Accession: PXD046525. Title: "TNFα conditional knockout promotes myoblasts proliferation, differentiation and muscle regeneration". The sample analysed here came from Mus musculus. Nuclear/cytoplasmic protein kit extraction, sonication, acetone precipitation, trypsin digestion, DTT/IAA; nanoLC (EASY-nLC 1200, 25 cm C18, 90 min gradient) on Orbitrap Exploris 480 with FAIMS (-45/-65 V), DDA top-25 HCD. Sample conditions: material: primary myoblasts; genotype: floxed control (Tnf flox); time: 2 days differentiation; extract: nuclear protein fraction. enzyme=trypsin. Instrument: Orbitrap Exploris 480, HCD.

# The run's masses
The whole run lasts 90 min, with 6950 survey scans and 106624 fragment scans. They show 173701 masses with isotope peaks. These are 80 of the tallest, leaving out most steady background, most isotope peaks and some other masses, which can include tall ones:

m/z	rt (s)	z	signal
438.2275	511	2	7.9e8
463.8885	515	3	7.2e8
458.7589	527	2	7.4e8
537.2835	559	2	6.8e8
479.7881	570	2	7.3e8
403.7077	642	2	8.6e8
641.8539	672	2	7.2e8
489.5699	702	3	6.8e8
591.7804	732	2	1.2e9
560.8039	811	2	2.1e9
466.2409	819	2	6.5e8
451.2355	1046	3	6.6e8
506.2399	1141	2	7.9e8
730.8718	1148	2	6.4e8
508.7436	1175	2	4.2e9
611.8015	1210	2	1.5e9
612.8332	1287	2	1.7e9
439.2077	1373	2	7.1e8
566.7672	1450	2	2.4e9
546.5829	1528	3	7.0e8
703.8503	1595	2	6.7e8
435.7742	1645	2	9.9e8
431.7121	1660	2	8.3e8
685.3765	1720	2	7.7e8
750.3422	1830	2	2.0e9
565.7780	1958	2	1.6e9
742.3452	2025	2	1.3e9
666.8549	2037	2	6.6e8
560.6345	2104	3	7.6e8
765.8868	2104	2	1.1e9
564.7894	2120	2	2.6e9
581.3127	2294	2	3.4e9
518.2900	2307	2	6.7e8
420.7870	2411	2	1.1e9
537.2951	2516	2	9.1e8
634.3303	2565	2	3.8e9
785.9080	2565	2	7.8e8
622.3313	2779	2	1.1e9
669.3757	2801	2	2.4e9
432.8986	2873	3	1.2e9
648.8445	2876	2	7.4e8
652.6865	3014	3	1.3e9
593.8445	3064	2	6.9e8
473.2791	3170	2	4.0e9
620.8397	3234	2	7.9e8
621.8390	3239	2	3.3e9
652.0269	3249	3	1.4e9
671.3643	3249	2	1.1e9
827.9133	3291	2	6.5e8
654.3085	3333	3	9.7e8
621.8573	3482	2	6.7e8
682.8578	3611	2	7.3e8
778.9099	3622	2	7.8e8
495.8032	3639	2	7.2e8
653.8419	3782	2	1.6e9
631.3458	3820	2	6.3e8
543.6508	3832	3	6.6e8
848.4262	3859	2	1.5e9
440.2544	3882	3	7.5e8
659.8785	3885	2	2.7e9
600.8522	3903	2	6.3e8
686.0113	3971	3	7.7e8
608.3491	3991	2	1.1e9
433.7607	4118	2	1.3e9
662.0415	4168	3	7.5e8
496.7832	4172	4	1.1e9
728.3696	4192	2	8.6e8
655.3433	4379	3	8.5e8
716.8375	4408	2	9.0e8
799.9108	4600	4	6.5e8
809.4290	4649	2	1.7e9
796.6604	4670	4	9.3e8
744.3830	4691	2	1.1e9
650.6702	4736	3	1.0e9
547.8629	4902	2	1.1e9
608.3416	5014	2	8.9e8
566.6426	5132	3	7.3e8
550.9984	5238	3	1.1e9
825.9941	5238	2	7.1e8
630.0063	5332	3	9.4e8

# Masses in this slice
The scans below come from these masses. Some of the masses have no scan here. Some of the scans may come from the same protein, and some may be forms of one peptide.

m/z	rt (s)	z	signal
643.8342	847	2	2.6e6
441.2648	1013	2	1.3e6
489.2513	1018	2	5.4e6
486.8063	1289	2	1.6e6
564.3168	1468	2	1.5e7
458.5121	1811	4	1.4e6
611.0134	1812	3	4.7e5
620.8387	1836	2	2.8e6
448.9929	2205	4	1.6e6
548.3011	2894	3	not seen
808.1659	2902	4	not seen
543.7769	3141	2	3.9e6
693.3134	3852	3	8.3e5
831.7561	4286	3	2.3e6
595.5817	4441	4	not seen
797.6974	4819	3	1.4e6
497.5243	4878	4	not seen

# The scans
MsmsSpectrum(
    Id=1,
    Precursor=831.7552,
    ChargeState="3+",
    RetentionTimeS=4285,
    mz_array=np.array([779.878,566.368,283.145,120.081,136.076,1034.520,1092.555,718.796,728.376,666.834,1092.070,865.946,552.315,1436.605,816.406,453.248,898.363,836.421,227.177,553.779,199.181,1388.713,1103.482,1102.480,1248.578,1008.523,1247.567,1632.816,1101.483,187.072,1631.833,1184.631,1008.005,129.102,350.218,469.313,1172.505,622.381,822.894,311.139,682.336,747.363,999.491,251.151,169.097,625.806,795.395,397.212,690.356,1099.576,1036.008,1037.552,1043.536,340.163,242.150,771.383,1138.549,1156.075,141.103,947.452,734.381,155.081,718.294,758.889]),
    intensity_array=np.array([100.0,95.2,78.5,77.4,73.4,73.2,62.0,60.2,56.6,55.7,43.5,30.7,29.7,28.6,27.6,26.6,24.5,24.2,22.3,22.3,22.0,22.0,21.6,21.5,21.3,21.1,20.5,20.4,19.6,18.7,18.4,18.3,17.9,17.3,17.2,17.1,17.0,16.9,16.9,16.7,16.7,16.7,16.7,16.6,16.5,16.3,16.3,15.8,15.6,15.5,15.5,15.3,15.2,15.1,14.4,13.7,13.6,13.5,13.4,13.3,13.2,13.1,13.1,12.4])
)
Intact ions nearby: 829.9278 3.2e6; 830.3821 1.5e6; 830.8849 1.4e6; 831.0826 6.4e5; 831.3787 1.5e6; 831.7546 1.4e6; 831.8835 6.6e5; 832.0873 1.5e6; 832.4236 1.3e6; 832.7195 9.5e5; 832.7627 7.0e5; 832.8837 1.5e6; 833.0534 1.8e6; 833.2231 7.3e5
Leading candidate: YFPAGNIVN[+0.9840]QGFFEENVPPPKK
Assignment confidence: 0.98
Protein: Golgi-associated plant pathogenesis-related protein 1 (Glipr2, Q9CYL5)
Peak annotations:
120.08,imm F
129.10,y(1)-H2O
136.08,imm Y
283.15,a(2)
311.14,b(2)
340.16,int(PAGN)
453.25,int(PAGNI)
469.31,y(4)
552.32,int(PAGNIV)
566.37,y(5)
728.38,y(20)³⁺
758.89,y(13)²⁺
816.41,y(14)²⁺
865.95,y(15)²⁺
999.49,y(18)-NH3²⁺
1008.01,y(18)²⁺
1034.52,y(19)-H2O²⁺
1037.55,y(9)
1043.54,y(19)²⁺
1092.07,y(20)²⁺
1184.63,y(10)
1388.71,y(12)
1631.83,y(14)

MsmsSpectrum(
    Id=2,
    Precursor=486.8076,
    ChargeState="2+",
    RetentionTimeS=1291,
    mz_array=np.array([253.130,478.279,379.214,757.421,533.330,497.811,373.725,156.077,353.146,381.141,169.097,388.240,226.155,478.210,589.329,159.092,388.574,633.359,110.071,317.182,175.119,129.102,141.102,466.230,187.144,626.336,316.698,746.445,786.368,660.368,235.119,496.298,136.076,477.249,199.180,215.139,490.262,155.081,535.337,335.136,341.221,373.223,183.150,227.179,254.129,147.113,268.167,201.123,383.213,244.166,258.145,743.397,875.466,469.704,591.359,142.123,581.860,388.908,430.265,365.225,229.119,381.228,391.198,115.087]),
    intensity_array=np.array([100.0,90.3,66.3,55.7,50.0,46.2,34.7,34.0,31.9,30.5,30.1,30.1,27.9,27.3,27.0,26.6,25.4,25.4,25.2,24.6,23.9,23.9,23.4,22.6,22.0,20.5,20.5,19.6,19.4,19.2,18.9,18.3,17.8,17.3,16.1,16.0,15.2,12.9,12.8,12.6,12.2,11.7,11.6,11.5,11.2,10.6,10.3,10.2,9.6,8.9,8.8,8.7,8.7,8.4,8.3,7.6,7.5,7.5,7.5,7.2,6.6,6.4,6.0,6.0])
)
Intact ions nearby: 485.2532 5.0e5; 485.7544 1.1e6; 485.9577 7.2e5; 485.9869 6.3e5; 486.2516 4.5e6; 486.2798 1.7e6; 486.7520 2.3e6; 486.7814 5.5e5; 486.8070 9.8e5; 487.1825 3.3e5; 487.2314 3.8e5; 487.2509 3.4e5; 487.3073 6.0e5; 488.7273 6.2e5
Leading candidate: LLLHLHAR
Assignment confidence: 0.99
Protein: Negative elongation factor B (Nelfb, Q8C4Y3)
Peak annotations:
110.07,imm H
175.12,y(1)
199.18,a(2)
227.18,b(2)
317.18,y(5)²⁺
373.73,y(6)²⁺
383.21,y(3)
430.27,y(7)²⁺
496.30,y(4)
633.36,y(5)
746.45,y(6)

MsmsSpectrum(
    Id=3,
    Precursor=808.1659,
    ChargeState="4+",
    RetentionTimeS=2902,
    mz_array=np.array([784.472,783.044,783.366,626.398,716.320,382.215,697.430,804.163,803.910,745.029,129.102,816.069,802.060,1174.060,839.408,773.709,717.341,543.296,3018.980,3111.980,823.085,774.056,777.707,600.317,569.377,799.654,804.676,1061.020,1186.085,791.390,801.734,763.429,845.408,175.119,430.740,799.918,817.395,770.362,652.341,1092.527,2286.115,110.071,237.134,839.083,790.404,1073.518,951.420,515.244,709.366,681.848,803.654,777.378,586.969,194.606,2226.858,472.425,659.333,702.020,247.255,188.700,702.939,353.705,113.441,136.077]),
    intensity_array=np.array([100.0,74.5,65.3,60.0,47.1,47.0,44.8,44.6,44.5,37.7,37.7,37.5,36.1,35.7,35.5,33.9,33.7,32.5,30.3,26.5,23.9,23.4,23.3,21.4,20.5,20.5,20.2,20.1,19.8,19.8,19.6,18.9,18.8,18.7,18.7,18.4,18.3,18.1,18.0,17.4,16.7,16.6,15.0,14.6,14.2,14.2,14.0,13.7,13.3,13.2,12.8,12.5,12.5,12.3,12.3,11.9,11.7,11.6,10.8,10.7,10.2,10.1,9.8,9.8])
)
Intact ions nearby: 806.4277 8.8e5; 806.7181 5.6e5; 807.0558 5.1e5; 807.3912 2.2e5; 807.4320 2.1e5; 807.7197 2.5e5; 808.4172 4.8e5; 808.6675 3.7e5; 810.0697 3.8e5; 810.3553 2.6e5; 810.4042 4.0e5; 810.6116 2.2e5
Leading candidate: RLEIHGGPPQNYISSHTSEENVSAGPAILR
Assignment confidence: 0.90
Protein: DmX-like protein 1 (Dmxl1, Q6PNC0)
Peak annotations:
110.07,imm H
136.08,imm Y
175.12,y(1)
353.71,b(6)²⁺
382.22,b(7)²⁺
430.74,b(8)²⁺
543.30,b(10)²⁺
569.38,y(5)
600.32,b(11)²⁺
626.40,y(6)
681.85,b(12)²⁺
697.43,y(7)
702.02,b(19)³⁺
745.03,b(20)³⁺
763.43,b(7)
783.04,b(21)³⁺
784.47,y(8)
803.65,precursor-H2O⁴⁺
803.91,precursor-NH3⁴⁺
804.16,precursor-NH3⁴⁺ M+1
816.07,b(22)³⁺
823.09,y(23)³⁺
1174.06,b(21)²⁺

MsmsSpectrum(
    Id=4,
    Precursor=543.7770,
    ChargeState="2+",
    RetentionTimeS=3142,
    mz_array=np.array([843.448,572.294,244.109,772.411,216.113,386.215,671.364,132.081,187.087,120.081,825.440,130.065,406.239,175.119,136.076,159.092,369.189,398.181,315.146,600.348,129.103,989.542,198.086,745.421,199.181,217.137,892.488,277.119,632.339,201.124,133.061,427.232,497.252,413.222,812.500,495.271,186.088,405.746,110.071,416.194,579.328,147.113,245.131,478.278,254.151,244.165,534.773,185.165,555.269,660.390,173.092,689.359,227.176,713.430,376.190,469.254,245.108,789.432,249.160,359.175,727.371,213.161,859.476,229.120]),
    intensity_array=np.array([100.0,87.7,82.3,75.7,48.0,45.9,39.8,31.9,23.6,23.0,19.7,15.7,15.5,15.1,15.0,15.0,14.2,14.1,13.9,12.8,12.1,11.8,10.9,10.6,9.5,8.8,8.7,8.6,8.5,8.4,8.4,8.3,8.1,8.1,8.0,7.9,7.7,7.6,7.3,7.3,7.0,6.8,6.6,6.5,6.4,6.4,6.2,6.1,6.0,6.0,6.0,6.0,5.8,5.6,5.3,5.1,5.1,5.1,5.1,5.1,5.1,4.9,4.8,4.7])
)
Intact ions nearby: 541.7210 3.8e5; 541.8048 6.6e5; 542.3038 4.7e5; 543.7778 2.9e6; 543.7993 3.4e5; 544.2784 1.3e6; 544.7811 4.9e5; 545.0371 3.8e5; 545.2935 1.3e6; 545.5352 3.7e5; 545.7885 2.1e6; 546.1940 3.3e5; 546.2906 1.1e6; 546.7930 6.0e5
Leading candidate: GWATVWPNR
Assignment confidence: 0.99
Protein: Large ribosomal subunit protein uL18m (Mrpl18, Q9CQL5)
Peak annotations:
159.09,imm W
173.09,int(AT)
175.12,y(1)
201.12,int(TV)
216.11,a(2)
244.11,b(2)
315.15,b(3)
359.18,int(WAT)
369.19,y(3)-NH3
386.22,y(3)
398.18,b(4)-H2O
413.22,y(7)-H2O²⁺
416.19,b(4)
497.25,b(5)-H2O
534.77,precursor-H2O²⁺
555.27,y(4)-NH3
572.29,y(4)
671.36,y(5)
772.41,y(6)
825.44,y(7)-H2O
843.45,y(7)

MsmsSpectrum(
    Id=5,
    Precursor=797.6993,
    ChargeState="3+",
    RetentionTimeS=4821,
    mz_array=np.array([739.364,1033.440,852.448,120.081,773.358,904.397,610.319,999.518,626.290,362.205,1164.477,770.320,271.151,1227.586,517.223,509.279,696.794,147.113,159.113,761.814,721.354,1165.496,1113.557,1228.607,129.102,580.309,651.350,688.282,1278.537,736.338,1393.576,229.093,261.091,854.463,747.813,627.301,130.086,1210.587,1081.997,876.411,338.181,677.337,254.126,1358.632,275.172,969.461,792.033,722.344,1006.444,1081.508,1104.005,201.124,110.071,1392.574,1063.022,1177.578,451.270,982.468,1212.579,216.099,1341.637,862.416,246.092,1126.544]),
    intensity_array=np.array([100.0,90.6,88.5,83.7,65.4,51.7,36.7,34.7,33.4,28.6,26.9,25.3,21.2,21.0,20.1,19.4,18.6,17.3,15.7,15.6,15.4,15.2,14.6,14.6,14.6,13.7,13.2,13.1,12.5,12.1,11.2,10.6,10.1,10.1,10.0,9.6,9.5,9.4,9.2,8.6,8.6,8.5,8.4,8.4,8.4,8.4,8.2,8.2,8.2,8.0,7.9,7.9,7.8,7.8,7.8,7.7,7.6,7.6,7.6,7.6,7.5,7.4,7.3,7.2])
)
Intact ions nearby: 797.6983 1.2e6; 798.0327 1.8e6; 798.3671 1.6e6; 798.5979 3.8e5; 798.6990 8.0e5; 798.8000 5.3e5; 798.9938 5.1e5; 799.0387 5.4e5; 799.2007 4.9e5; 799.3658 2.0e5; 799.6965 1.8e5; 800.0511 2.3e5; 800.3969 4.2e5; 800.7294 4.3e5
Leading candidate: NRPEEFMEMNNFIETFSQK
Assignment confidence: 0.99
Protein: Sorting nexin-7 (Snx7, Q9CY18)
Peak annotations:
120.08,imm F
129.10,y(1)-H2O
130.09,y(1)-NH3
147.11,y(1)
216.10,int(SQ)
229.09,int(NN)
246.09,int(MN)
254.13,b(2)-NH3
261.09,int(ME)
271.15,b(2)
275.17,y(2)
362.21,y(3)
509.28,y(4)
517.22,b(8)²⁺
610.32,y(5)
626.29,b(5)
688.28,b(11)-NH3²⁺
696.79,b(11)²⁺
721.35,y(6)-H2O
722.34,y(6)-NH3
739.36,y(6)
761.81,b(12)-NH3²⁺
770.32,b(12)²⁺
773.36,b(6)
792.03,precursor-NH3³⁺
852.45,y(7)
904.40,b(7)
999.52,y(8)
1006.44,b(16)-H2O²⁺
1033.44,b(8)
1113.56,y(9)
1164.48,b(9)
1210.59,y(10)-NH3
1227.59,y(10)
1278.54,b(10)
1358.63,y(11)
1392.57,b(11)
1393.58,b(11) M+1

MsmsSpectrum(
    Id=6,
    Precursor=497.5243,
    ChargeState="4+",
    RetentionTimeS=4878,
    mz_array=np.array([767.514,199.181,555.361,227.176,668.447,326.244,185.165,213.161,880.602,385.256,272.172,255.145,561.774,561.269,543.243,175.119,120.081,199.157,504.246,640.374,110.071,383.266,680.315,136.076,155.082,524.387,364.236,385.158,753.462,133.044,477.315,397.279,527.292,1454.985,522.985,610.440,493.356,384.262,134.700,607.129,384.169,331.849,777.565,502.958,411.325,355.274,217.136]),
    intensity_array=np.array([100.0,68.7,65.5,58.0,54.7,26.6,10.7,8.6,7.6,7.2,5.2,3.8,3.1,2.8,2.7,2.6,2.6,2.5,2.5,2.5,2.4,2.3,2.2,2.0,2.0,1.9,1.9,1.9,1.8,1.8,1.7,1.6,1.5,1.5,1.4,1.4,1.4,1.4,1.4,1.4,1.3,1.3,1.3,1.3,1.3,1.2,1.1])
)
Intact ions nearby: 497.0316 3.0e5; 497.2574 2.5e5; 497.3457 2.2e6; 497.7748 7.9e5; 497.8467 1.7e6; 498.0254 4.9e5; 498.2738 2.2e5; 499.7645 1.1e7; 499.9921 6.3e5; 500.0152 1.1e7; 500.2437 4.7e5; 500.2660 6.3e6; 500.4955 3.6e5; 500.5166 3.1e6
Leading candidate: LHLIYLINDVLHHCQR
Assignment confidence: 0.90
Protein: Calcium homeostasis endoplasmic reticulum protein (Cherp, Q8CGZ0)
Peak annotations:
110.07,imm H
136.08,imm Y
175.12,y(1)
364.24,b(3)
477.32,b(4)
504.25,y(8)²⁺
543.24,y(4)
561.27,y(9)²⁺
561.77,y(9)²⁺ M+1
640.37,b(5)
680.32,y(5)
753.46,b(6)

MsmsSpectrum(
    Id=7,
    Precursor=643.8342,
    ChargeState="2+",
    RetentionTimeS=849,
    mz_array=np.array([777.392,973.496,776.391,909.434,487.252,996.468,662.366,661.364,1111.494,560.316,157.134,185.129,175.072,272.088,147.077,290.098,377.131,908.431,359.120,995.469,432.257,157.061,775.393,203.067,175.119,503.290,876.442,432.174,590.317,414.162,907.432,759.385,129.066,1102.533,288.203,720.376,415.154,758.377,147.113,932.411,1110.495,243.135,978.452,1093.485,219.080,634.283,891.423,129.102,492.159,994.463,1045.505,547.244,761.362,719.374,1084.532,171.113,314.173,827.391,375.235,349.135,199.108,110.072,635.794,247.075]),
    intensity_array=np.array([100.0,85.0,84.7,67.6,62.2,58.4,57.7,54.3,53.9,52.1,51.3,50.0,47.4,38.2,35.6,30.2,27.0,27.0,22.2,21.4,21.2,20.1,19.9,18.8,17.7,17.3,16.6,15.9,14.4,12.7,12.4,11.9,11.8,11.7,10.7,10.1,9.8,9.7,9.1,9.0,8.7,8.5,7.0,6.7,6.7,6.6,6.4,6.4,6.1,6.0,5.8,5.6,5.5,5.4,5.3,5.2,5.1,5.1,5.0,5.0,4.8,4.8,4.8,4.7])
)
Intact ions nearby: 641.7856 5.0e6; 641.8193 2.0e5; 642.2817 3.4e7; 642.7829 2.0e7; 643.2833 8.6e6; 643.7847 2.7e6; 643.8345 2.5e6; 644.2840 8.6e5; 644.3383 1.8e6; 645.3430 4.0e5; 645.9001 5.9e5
Leading candidate: ALEPTGQSGEAVK
Assignment confidence: 0.99
Protein: Negative elongation factor B (Nelfb, Q8C4Y3)
Peak annotations:
129.10,y(1)-H2O
147.11,y(1)
157.13,a(2)
185.13,b(2)
314.17,b(3)
487.25,y(10)²⁺
590.32,y(6)
758.38,y(8)-NH3
775.39,y(8)
876.44,y(9)
973.50,y(10)
1084.53,y(11)-H2O
1102.53,y(11)

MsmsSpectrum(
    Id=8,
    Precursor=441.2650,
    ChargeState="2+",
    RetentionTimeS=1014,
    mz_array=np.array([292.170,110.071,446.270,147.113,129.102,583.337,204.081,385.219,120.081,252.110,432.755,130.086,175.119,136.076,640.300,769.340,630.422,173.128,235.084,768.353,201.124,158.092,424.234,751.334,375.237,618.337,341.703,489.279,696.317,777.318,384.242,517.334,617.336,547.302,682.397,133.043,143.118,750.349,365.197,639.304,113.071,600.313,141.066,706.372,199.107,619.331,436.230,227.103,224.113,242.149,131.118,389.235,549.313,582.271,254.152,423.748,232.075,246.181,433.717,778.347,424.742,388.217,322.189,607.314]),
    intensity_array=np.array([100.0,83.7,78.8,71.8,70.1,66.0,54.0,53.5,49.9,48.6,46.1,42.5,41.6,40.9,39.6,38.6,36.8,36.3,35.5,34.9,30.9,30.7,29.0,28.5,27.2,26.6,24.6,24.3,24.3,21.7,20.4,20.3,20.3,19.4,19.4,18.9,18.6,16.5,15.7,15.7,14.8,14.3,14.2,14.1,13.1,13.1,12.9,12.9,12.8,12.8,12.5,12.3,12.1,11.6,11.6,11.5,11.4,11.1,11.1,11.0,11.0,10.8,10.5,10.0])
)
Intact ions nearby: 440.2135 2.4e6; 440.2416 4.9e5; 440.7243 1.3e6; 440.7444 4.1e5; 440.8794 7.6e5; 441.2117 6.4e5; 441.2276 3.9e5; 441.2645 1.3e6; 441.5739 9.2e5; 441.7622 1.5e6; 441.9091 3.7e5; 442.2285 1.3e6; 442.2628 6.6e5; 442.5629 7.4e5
Leading candidate: NHLALSVK
Assignment confidence: 0.99
Protein: DmX-like protein 1 (Dmxl1, Q6PNC0)
Peak annotations:
110.07,imm H
129.10,y(1)-H2O
130.09,y(1)-NH3
147.11,y(1)
224.11,a(2)
235.08,b(2)-NH3
246.18,y(2)
252.11,b(2)
322.19,int(HLA)
365.20,b(3)
375.24,y(7)-H2O²⁺
384.24,y(7)²⁺
432.76,precursor-NH3²⁺
436.23,b(4)
517.33,y(5)
549.31,b(5)
618.34,b(6)-H2O
630.42,y(6)

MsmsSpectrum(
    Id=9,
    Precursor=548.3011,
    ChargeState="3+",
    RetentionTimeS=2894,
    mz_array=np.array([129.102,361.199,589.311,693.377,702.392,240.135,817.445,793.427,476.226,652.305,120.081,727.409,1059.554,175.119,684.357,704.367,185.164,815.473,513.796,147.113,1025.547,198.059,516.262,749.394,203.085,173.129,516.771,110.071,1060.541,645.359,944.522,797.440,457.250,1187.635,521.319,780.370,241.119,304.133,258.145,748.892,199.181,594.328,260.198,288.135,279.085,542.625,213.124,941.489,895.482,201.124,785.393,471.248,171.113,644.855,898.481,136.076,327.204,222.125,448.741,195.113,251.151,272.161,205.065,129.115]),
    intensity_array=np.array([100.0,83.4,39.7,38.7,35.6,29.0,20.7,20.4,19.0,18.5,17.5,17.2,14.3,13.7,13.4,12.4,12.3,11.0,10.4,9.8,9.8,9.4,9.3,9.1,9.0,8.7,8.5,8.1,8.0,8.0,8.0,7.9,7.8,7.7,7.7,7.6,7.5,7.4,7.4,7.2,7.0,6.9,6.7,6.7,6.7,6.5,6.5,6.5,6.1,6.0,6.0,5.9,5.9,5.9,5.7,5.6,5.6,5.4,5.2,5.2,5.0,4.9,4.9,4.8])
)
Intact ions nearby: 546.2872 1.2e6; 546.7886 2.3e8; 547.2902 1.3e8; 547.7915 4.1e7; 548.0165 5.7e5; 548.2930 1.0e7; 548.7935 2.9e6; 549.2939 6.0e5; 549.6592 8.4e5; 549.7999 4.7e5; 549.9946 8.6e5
Leading candidate: KEPTKDELLLDWR
Assignment confidence: 0.99
Protein: Ubiquitin carboxyl-terminal hydrolase 19 (Usp19, Q3UJD6)
Peak annotations:
129.12,imm R
175.12,y(1)
240.14,b(2)-H2O
241.12,b(2)-NH3
258.15,b(2)
327.20,a(3)
361.20,y(2)
471.25,b(8)²⁺
476.23,y(3)
542.63,precursor-NH3³⁺
589.31,y(4)
594.33,y(9)²⁺
644.86,y(10)²⁺
645.36,y(10)²⁺ M+1
684.36,int(PTKDEL)
693.38,y(11)²⁺
702.39,y(5)
748.89,y(12)-H2O²⁺
749.39,y(12)-NH3²⁺
815.47,y(6)
941.49,b(8)
944.52,y(7)
1059.55,y(8)
1187.64,y(9)

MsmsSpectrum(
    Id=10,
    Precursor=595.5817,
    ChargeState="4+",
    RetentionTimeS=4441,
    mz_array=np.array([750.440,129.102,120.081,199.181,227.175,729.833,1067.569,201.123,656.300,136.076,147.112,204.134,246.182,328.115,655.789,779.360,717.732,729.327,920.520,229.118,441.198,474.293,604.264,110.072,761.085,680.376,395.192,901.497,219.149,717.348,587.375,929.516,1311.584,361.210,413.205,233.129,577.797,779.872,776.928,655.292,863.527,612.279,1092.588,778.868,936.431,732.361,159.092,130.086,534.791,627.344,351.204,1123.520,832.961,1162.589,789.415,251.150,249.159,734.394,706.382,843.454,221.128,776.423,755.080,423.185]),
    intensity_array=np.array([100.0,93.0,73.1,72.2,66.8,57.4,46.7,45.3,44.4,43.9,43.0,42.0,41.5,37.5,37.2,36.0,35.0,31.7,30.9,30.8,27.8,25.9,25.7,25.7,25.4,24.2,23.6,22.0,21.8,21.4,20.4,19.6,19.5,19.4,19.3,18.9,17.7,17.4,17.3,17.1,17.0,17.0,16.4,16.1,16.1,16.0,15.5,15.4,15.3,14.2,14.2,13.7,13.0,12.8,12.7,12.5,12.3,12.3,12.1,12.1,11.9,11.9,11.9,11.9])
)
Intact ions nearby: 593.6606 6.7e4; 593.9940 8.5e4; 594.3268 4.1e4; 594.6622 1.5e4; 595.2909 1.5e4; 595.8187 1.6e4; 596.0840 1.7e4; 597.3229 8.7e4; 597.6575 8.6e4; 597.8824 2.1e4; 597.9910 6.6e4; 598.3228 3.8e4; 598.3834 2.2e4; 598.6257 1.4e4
Leading candidate: VELHVHLDGAIKPETILYFGK
Assignment confidence: 0.90
Protein: Adenosine deaminase (Ada, P03958)
Peak annotations:
110.07,imm H
120.08,imm F
129.10,y(1)-H2O
130.09,y(1)-NH3
136.08,imm Y
147.11,y(1)
201.12,a(2)
204.13,y(2)
229.12,b(2)
351.20,y(3)
627.34,y(5)
717.73,y(19)³⁺
776.42,y(14)²⁺
776.93,y(14)²⁺ M+1
832.96,y(15)²⁺
901.50,y(16)²⁺
1067.57,y(9)

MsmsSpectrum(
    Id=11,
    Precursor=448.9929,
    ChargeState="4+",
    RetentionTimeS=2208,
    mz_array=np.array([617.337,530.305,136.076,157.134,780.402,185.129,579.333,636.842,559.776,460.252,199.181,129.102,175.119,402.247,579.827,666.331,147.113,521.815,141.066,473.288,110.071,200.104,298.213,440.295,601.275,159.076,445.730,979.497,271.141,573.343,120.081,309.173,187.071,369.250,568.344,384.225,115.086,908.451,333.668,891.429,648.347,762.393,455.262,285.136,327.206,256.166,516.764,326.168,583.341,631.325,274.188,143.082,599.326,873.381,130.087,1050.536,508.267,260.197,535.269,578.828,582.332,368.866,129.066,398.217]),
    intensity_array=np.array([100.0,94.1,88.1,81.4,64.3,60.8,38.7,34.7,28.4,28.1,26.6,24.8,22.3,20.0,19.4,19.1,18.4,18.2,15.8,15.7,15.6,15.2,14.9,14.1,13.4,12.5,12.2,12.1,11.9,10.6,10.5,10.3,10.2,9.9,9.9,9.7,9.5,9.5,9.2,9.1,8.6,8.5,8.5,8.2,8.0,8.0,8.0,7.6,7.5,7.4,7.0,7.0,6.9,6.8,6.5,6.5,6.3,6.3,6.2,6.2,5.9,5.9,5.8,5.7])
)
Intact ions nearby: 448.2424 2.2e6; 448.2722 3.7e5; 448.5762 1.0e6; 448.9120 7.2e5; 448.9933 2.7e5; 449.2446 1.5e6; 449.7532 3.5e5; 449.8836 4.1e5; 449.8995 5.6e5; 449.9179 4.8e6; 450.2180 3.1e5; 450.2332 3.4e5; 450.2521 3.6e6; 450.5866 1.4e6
Leading candidate: HFLYKPLDIPEQHR
Assignment confidence: 0.90
Protein: Vacuolar fusion protein MON1 homolog B (Mon1b, Q8BMQ8)
Peak annotations:
110.07,imm H
120.08,imm F
136.08,imm Y
175.12,y(1)
285.14,b(2)
333.67,y(5)²⁺
368.87,y(9)³⁺
398.22,b(3)
666.33,y(5)
762.39,y(6)-NH3
Probably co-isolated: ALIAAQYSGAQVR, 3+, precursor 449.92. Ions: b(2) 185.13, y(2) 274.19, b(3) 298.21, b(4) 369.25, y(3) 402.25, y(5) 530.31, b(6) 568.34, y(6) 617.34, y(7) 780.40, y(9) 979.50, y(10) 1050.54

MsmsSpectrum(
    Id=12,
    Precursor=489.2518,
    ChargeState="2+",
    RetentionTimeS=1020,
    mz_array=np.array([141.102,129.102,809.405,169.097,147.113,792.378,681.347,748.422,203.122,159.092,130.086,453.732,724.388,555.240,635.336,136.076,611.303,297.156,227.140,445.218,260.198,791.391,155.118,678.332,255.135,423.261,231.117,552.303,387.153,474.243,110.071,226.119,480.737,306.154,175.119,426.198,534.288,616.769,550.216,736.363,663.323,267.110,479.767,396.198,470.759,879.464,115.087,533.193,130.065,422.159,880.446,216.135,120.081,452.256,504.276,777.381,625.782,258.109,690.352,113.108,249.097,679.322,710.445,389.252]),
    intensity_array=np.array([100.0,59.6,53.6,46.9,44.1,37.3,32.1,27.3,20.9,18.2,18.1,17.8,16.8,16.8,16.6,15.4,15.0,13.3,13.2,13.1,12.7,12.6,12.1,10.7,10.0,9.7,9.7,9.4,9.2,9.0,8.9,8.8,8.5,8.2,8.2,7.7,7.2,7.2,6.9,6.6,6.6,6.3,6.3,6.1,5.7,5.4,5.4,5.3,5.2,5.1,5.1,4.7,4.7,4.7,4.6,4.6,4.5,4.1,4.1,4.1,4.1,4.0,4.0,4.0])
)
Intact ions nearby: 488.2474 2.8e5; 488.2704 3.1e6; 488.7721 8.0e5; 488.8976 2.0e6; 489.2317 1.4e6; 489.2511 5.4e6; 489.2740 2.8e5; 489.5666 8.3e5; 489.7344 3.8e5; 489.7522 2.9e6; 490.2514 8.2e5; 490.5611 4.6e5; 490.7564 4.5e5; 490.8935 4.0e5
Leading candidate: [+26.0157]-AAQEEYIK
Assignment confidence: 0.90
Protein: Fructose-bisphosphate aldolase A (Aldoa, P05064)
Peak annotations:
129.10,y(1)-H2O
130.09,y(1)-NH3
136.08,imm Y
141.10,a(2)
147.11,y(1)
169.10,b(2)
258.11,int(QE)
260.20,y(2)
297.16,b(3)
387.15,int(QEE)
396.20,y(6)-H2O²⁺
422.16,int(EEY)
423.26,y(3)
426.20,b(4)
480.74,precursor-NH3²⁺
534.29,y(4)-H2O
550.22,int(QEEY)
552.30,y(4)
555.24,b(5)
681.35,y(5)
791.39,y(6)-H2O
792.38,y(6)-NH3
809.41,y(6)
880.45,y(7)

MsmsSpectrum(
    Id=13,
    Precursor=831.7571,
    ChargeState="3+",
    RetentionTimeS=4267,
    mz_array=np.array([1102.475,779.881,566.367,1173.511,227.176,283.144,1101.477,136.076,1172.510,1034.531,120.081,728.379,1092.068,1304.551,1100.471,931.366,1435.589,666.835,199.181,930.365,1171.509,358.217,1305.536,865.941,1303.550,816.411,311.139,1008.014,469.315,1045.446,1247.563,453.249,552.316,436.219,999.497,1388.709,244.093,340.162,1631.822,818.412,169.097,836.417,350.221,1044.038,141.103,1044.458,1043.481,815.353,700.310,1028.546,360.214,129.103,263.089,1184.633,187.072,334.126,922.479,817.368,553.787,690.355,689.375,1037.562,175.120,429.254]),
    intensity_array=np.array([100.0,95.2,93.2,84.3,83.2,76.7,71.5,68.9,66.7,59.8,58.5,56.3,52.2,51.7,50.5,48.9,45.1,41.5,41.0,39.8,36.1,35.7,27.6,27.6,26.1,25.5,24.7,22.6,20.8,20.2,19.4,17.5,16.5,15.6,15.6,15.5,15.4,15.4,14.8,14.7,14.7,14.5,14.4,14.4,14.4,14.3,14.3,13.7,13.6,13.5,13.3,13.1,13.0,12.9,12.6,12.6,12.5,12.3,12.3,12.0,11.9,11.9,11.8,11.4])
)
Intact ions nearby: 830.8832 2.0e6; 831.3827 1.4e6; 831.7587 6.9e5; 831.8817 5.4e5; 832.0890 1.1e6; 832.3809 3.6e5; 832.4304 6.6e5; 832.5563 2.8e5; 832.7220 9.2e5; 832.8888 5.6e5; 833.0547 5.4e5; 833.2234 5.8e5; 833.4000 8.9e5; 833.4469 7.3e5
Same precursor as scan 1 and at about the same time. Recurring here: scan 1's y(10), y(12), y(14), y(14)²⁺, y(15)²⁺, y(18)²⁺, y(20)²⁺ and y(20)³⁺.
Leading candidate: YFPAGNIVN[+0.9840]QGFFEENVPPPKK
Assignment confidence: 0.85
Protein: Golgi-associated plant pathogenesis-related protein 1 (Glipr2, Q9CYL5)
Peak annotations:
120.08,imm F
129.10,y(1)-H2O
136.08,imm Y
283.14,a(2)
311.14,b(2)
340.16,int(PAGN)
453.25,int(PAGNI)
469.32,y(4)
552.32,int(PAGNIV)
566.37,y(5)
728.38,y(20)³⁺
816.41,y(14)²⁺
865.94,y(15)²⁺
922.48,y(16)²⁺
999.50,y(18)-NH3²⁺
1008.01,y(18)²⁺
1034.53,y(19)-H2O²⁺
1037.56,y(9)
1092.07,y(20)²⁺
1184.63,y(10)
1388.71,y(12)
1631.82,y(14)

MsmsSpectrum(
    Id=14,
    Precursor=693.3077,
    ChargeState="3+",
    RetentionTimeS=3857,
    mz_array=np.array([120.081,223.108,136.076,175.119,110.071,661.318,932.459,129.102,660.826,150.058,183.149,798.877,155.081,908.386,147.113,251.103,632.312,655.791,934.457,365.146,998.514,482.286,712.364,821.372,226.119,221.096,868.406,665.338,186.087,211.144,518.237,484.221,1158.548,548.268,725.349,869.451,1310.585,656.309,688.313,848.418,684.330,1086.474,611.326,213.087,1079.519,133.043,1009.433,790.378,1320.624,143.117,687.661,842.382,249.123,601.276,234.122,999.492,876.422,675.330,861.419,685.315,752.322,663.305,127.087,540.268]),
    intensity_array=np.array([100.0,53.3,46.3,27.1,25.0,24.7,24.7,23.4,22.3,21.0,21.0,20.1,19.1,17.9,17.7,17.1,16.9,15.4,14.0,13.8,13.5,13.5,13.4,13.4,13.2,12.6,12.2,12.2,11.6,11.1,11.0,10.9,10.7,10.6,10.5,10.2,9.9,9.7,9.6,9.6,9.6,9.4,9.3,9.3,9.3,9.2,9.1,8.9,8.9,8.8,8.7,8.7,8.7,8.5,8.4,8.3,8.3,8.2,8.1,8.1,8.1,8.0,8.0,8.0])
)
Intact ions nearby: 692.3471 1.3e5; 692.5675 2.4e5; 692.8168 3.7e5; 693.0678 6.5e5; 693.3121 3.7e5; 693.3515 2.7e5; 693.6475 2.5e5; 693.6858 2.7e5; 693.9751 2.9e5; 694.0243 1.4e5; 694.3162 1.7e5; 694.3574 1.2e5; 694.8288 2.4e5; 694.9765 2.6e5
Leading candidate: SYNFQQPGFTSGTGHFTAM
Assignment confidence: 0.99
Protein: Golgi-associated plant pathogenesis-related protein 1 (Glipr2, Q9CYL5)
Peak annotations:
110.07,imm H
120.08,imm F
136.08,imm Y
150.06,y(1)
221.10,y(2)
223.11,a(2)
251.10,b(2)
365.15,b(3)
518.24,int(NFQQ)
655.79,y(13)²⁺
663.31,y(6)
821.37,y(8)
908.39,y(9)
1009.43,y(10)
1310.59,y(13)

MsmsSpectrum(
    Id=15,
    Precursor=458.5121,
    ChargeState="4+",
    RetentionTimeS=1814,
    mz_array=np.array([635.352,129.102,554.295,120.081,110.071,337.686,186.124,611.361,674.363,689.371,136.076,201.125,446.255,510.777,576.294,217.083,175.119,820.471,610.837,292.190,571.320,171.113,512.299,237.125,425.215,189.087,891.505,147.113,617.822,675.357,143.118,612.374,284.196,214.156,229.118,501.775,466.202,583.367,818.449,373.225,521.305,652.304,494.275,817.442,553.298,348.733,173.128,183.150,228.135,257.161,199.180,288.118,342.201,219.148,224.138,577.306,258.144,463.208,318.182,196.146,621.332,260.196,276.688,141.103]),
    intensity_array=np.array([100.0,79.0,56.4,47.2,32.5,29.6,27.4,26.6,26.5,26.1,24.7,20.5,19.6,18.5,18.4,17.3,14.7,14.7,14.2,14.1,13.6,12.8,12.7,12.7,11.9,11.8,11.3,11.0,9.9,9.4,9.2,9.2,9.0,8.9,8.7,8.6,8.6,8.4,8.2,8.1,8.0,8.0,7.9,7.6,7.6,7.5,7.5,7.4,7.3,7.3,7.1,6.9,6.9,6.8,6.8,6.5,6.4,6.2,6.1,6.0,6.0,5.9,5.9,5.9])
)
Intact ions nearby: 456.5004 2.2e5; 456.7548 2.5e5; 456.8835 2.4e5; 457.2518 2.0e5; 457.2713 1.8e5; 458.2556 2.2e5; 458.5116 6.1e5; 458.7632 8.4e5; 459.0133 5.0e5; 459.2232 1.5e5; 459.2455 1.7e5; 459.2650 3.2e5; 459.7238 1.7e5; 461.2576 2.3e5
Leading candidate: KHVFVLSEAGKPIYSR
Assignment confidence: 0.99
Protein: Vacuolar fusion protein MON1 homolog B (Mon1b, Q8BMQ8)
Peak annotations:
110.07,imm H
120.08,imm F
136.08,imm Y
173.13,int(LS-CO)
175.12,y(1)
186.12,int(GK)
189.09,int(SE-CO)
201.13,int(LS)
217.08,int(SE)
257.16,int(AGK)
288.12,int(SEA)
318.18,y(5)²⁺
373.23,y(6)-H2O²⁺
425.22,y(3)
446.26,y(8)²⁺
501.78,y(9)-H2O²⁺
510.78,y(9)²⁺
512.30,b(4)
554.30,y(10)²⁺
610.84,y(11)²⁺
611.36,b(5)
635.35,y(5)
820.47,y(7)
891.51,y(8)

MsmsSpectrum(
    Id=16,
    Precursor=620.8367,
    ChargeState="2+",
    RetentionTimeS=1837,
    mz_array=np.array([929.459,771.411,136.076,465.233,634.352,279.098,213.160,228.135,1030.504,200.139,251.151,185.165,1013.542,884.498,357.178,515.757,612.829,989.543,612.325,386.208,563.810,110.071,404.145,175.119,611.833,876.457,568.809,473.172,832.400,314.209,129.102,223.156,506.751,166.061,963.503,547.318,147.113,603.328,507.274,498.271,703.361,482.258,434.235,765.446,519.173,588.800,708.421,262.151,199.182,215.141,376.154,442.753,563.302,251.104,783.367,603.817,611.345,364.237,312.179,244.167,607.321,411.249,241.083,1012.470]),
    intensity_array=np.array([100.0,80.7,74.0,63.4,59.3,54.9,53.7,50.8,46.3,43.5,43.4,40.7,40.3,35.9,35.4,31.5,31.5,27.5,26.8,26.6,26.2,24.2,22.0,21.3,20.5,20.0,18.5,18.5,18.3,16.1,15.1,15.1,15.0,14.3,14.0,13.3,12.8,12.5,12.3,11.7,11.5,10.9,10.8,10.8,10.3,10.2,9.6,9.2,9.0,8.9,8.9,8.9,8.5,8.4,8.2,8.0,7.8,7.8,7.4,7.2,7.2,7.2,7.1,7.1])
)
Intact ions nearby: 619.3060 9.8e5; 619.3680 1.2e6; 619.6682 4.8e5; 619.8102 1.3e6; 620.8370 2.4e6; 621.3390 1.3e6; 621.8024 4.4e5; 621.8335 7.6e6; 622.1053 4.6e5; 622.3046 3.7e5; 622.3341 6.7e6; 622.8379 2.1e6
Leading candidate: NLELHSLTTGR
Assignment confidence: 0.99
Protein: Proteasome subunit beta type-7 (Psmb7, P70195)
Peak annotations:
110.07,imm H
175.12,y(1)
200.14,a(2)
228.14,b(2)
357.18,b(3)
386.21,y(7)²⁺
434.24,y(4)
442.75,y(8)²⁺
498.27,y(9)-H2O²⁺
507.27,y(9)²⁺
547.32,y(5)
563.81,y(10)²⁺
607.32,b(5)
611.83,precursor-H2O²⁺
612.33,precursor-NH3²⁺
612.83,precursor-NH3²⁺ M+1
634.35,y(6)
771.41,y(7)
884.50,y(8)
1013.54,y(9)

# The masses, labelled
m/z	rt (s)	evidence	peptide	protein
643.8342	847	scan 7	ALEPTGQSGEAVK	Nelfb
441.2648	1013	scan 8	NHLALSVK	Dmxl1
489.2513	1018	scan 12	[+26.0157]-AAQEEYIK	Aldoa
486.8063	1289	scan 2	LLLHLHAR	Nelfb
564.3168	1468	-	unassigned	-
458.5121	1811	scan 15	KHVFVLSEAGKPIYSR	Mon1b
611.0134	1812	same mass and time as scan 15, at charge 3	KHVFVLSEAGKPIYSR	Mon1b
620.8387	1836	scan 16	NLELHSLTTGR	Psmb7
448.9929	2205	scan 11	HFLYKPLDIPEQHR	Mon1b
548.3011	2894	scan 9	KEPTKDELLLDWR	Usp19
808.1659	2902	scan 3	RLEIHGGPPQNYISSHTSEENVSAGPAILR	Dmxl1
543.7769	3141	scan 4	GWATVWPNR	Mrpl18
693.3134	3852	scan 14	SYNFQQPGFTSGTGHFTAM	Glipr2
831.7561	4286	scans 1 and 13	YFPAGNIVN[+0.9840]QGFFEENVPPPKK	Glipr2
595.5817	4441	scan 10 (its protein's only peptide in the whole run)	VELHVHLDGAIKPETILYFGK	Ada (rests on one peptide)
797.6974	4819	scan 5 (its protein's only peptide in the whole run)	NRPEEFMEMNNFIETFSQK	Snx7 (rests on one peptide)
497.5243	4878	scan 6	LHLIYLINDVLHHCQR	Cherp

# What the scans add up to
- Scans 1, 13 and 14: 2 peptides of Golgi-associated plant pathogenesis-related protein 1 (Glipr2, Q9CYL5). These scans cover residues 89-107 and 133-154 of its 154 residues.
- Scans 2 and 7: 2 peptides of Negative elongation factor B (Nelfb, Q8C4Y3). These scans cover residues 507-514 and 526-538 of its 580 residues.
- Scans 3 and 8: 2 peptides of DmX-like protein 1 (Dmxl1, Q6PNC0). These scans cover residues 2526-2555 and 2571-2578 of its 3013 residues.
- Scans 11 and 15: 2 peptides of Vacuolar fusion protein MON1 homolog B (Mon1b, Q8BMQ8). These scans cover residues 116-131 and 418-431 of its 553 residues.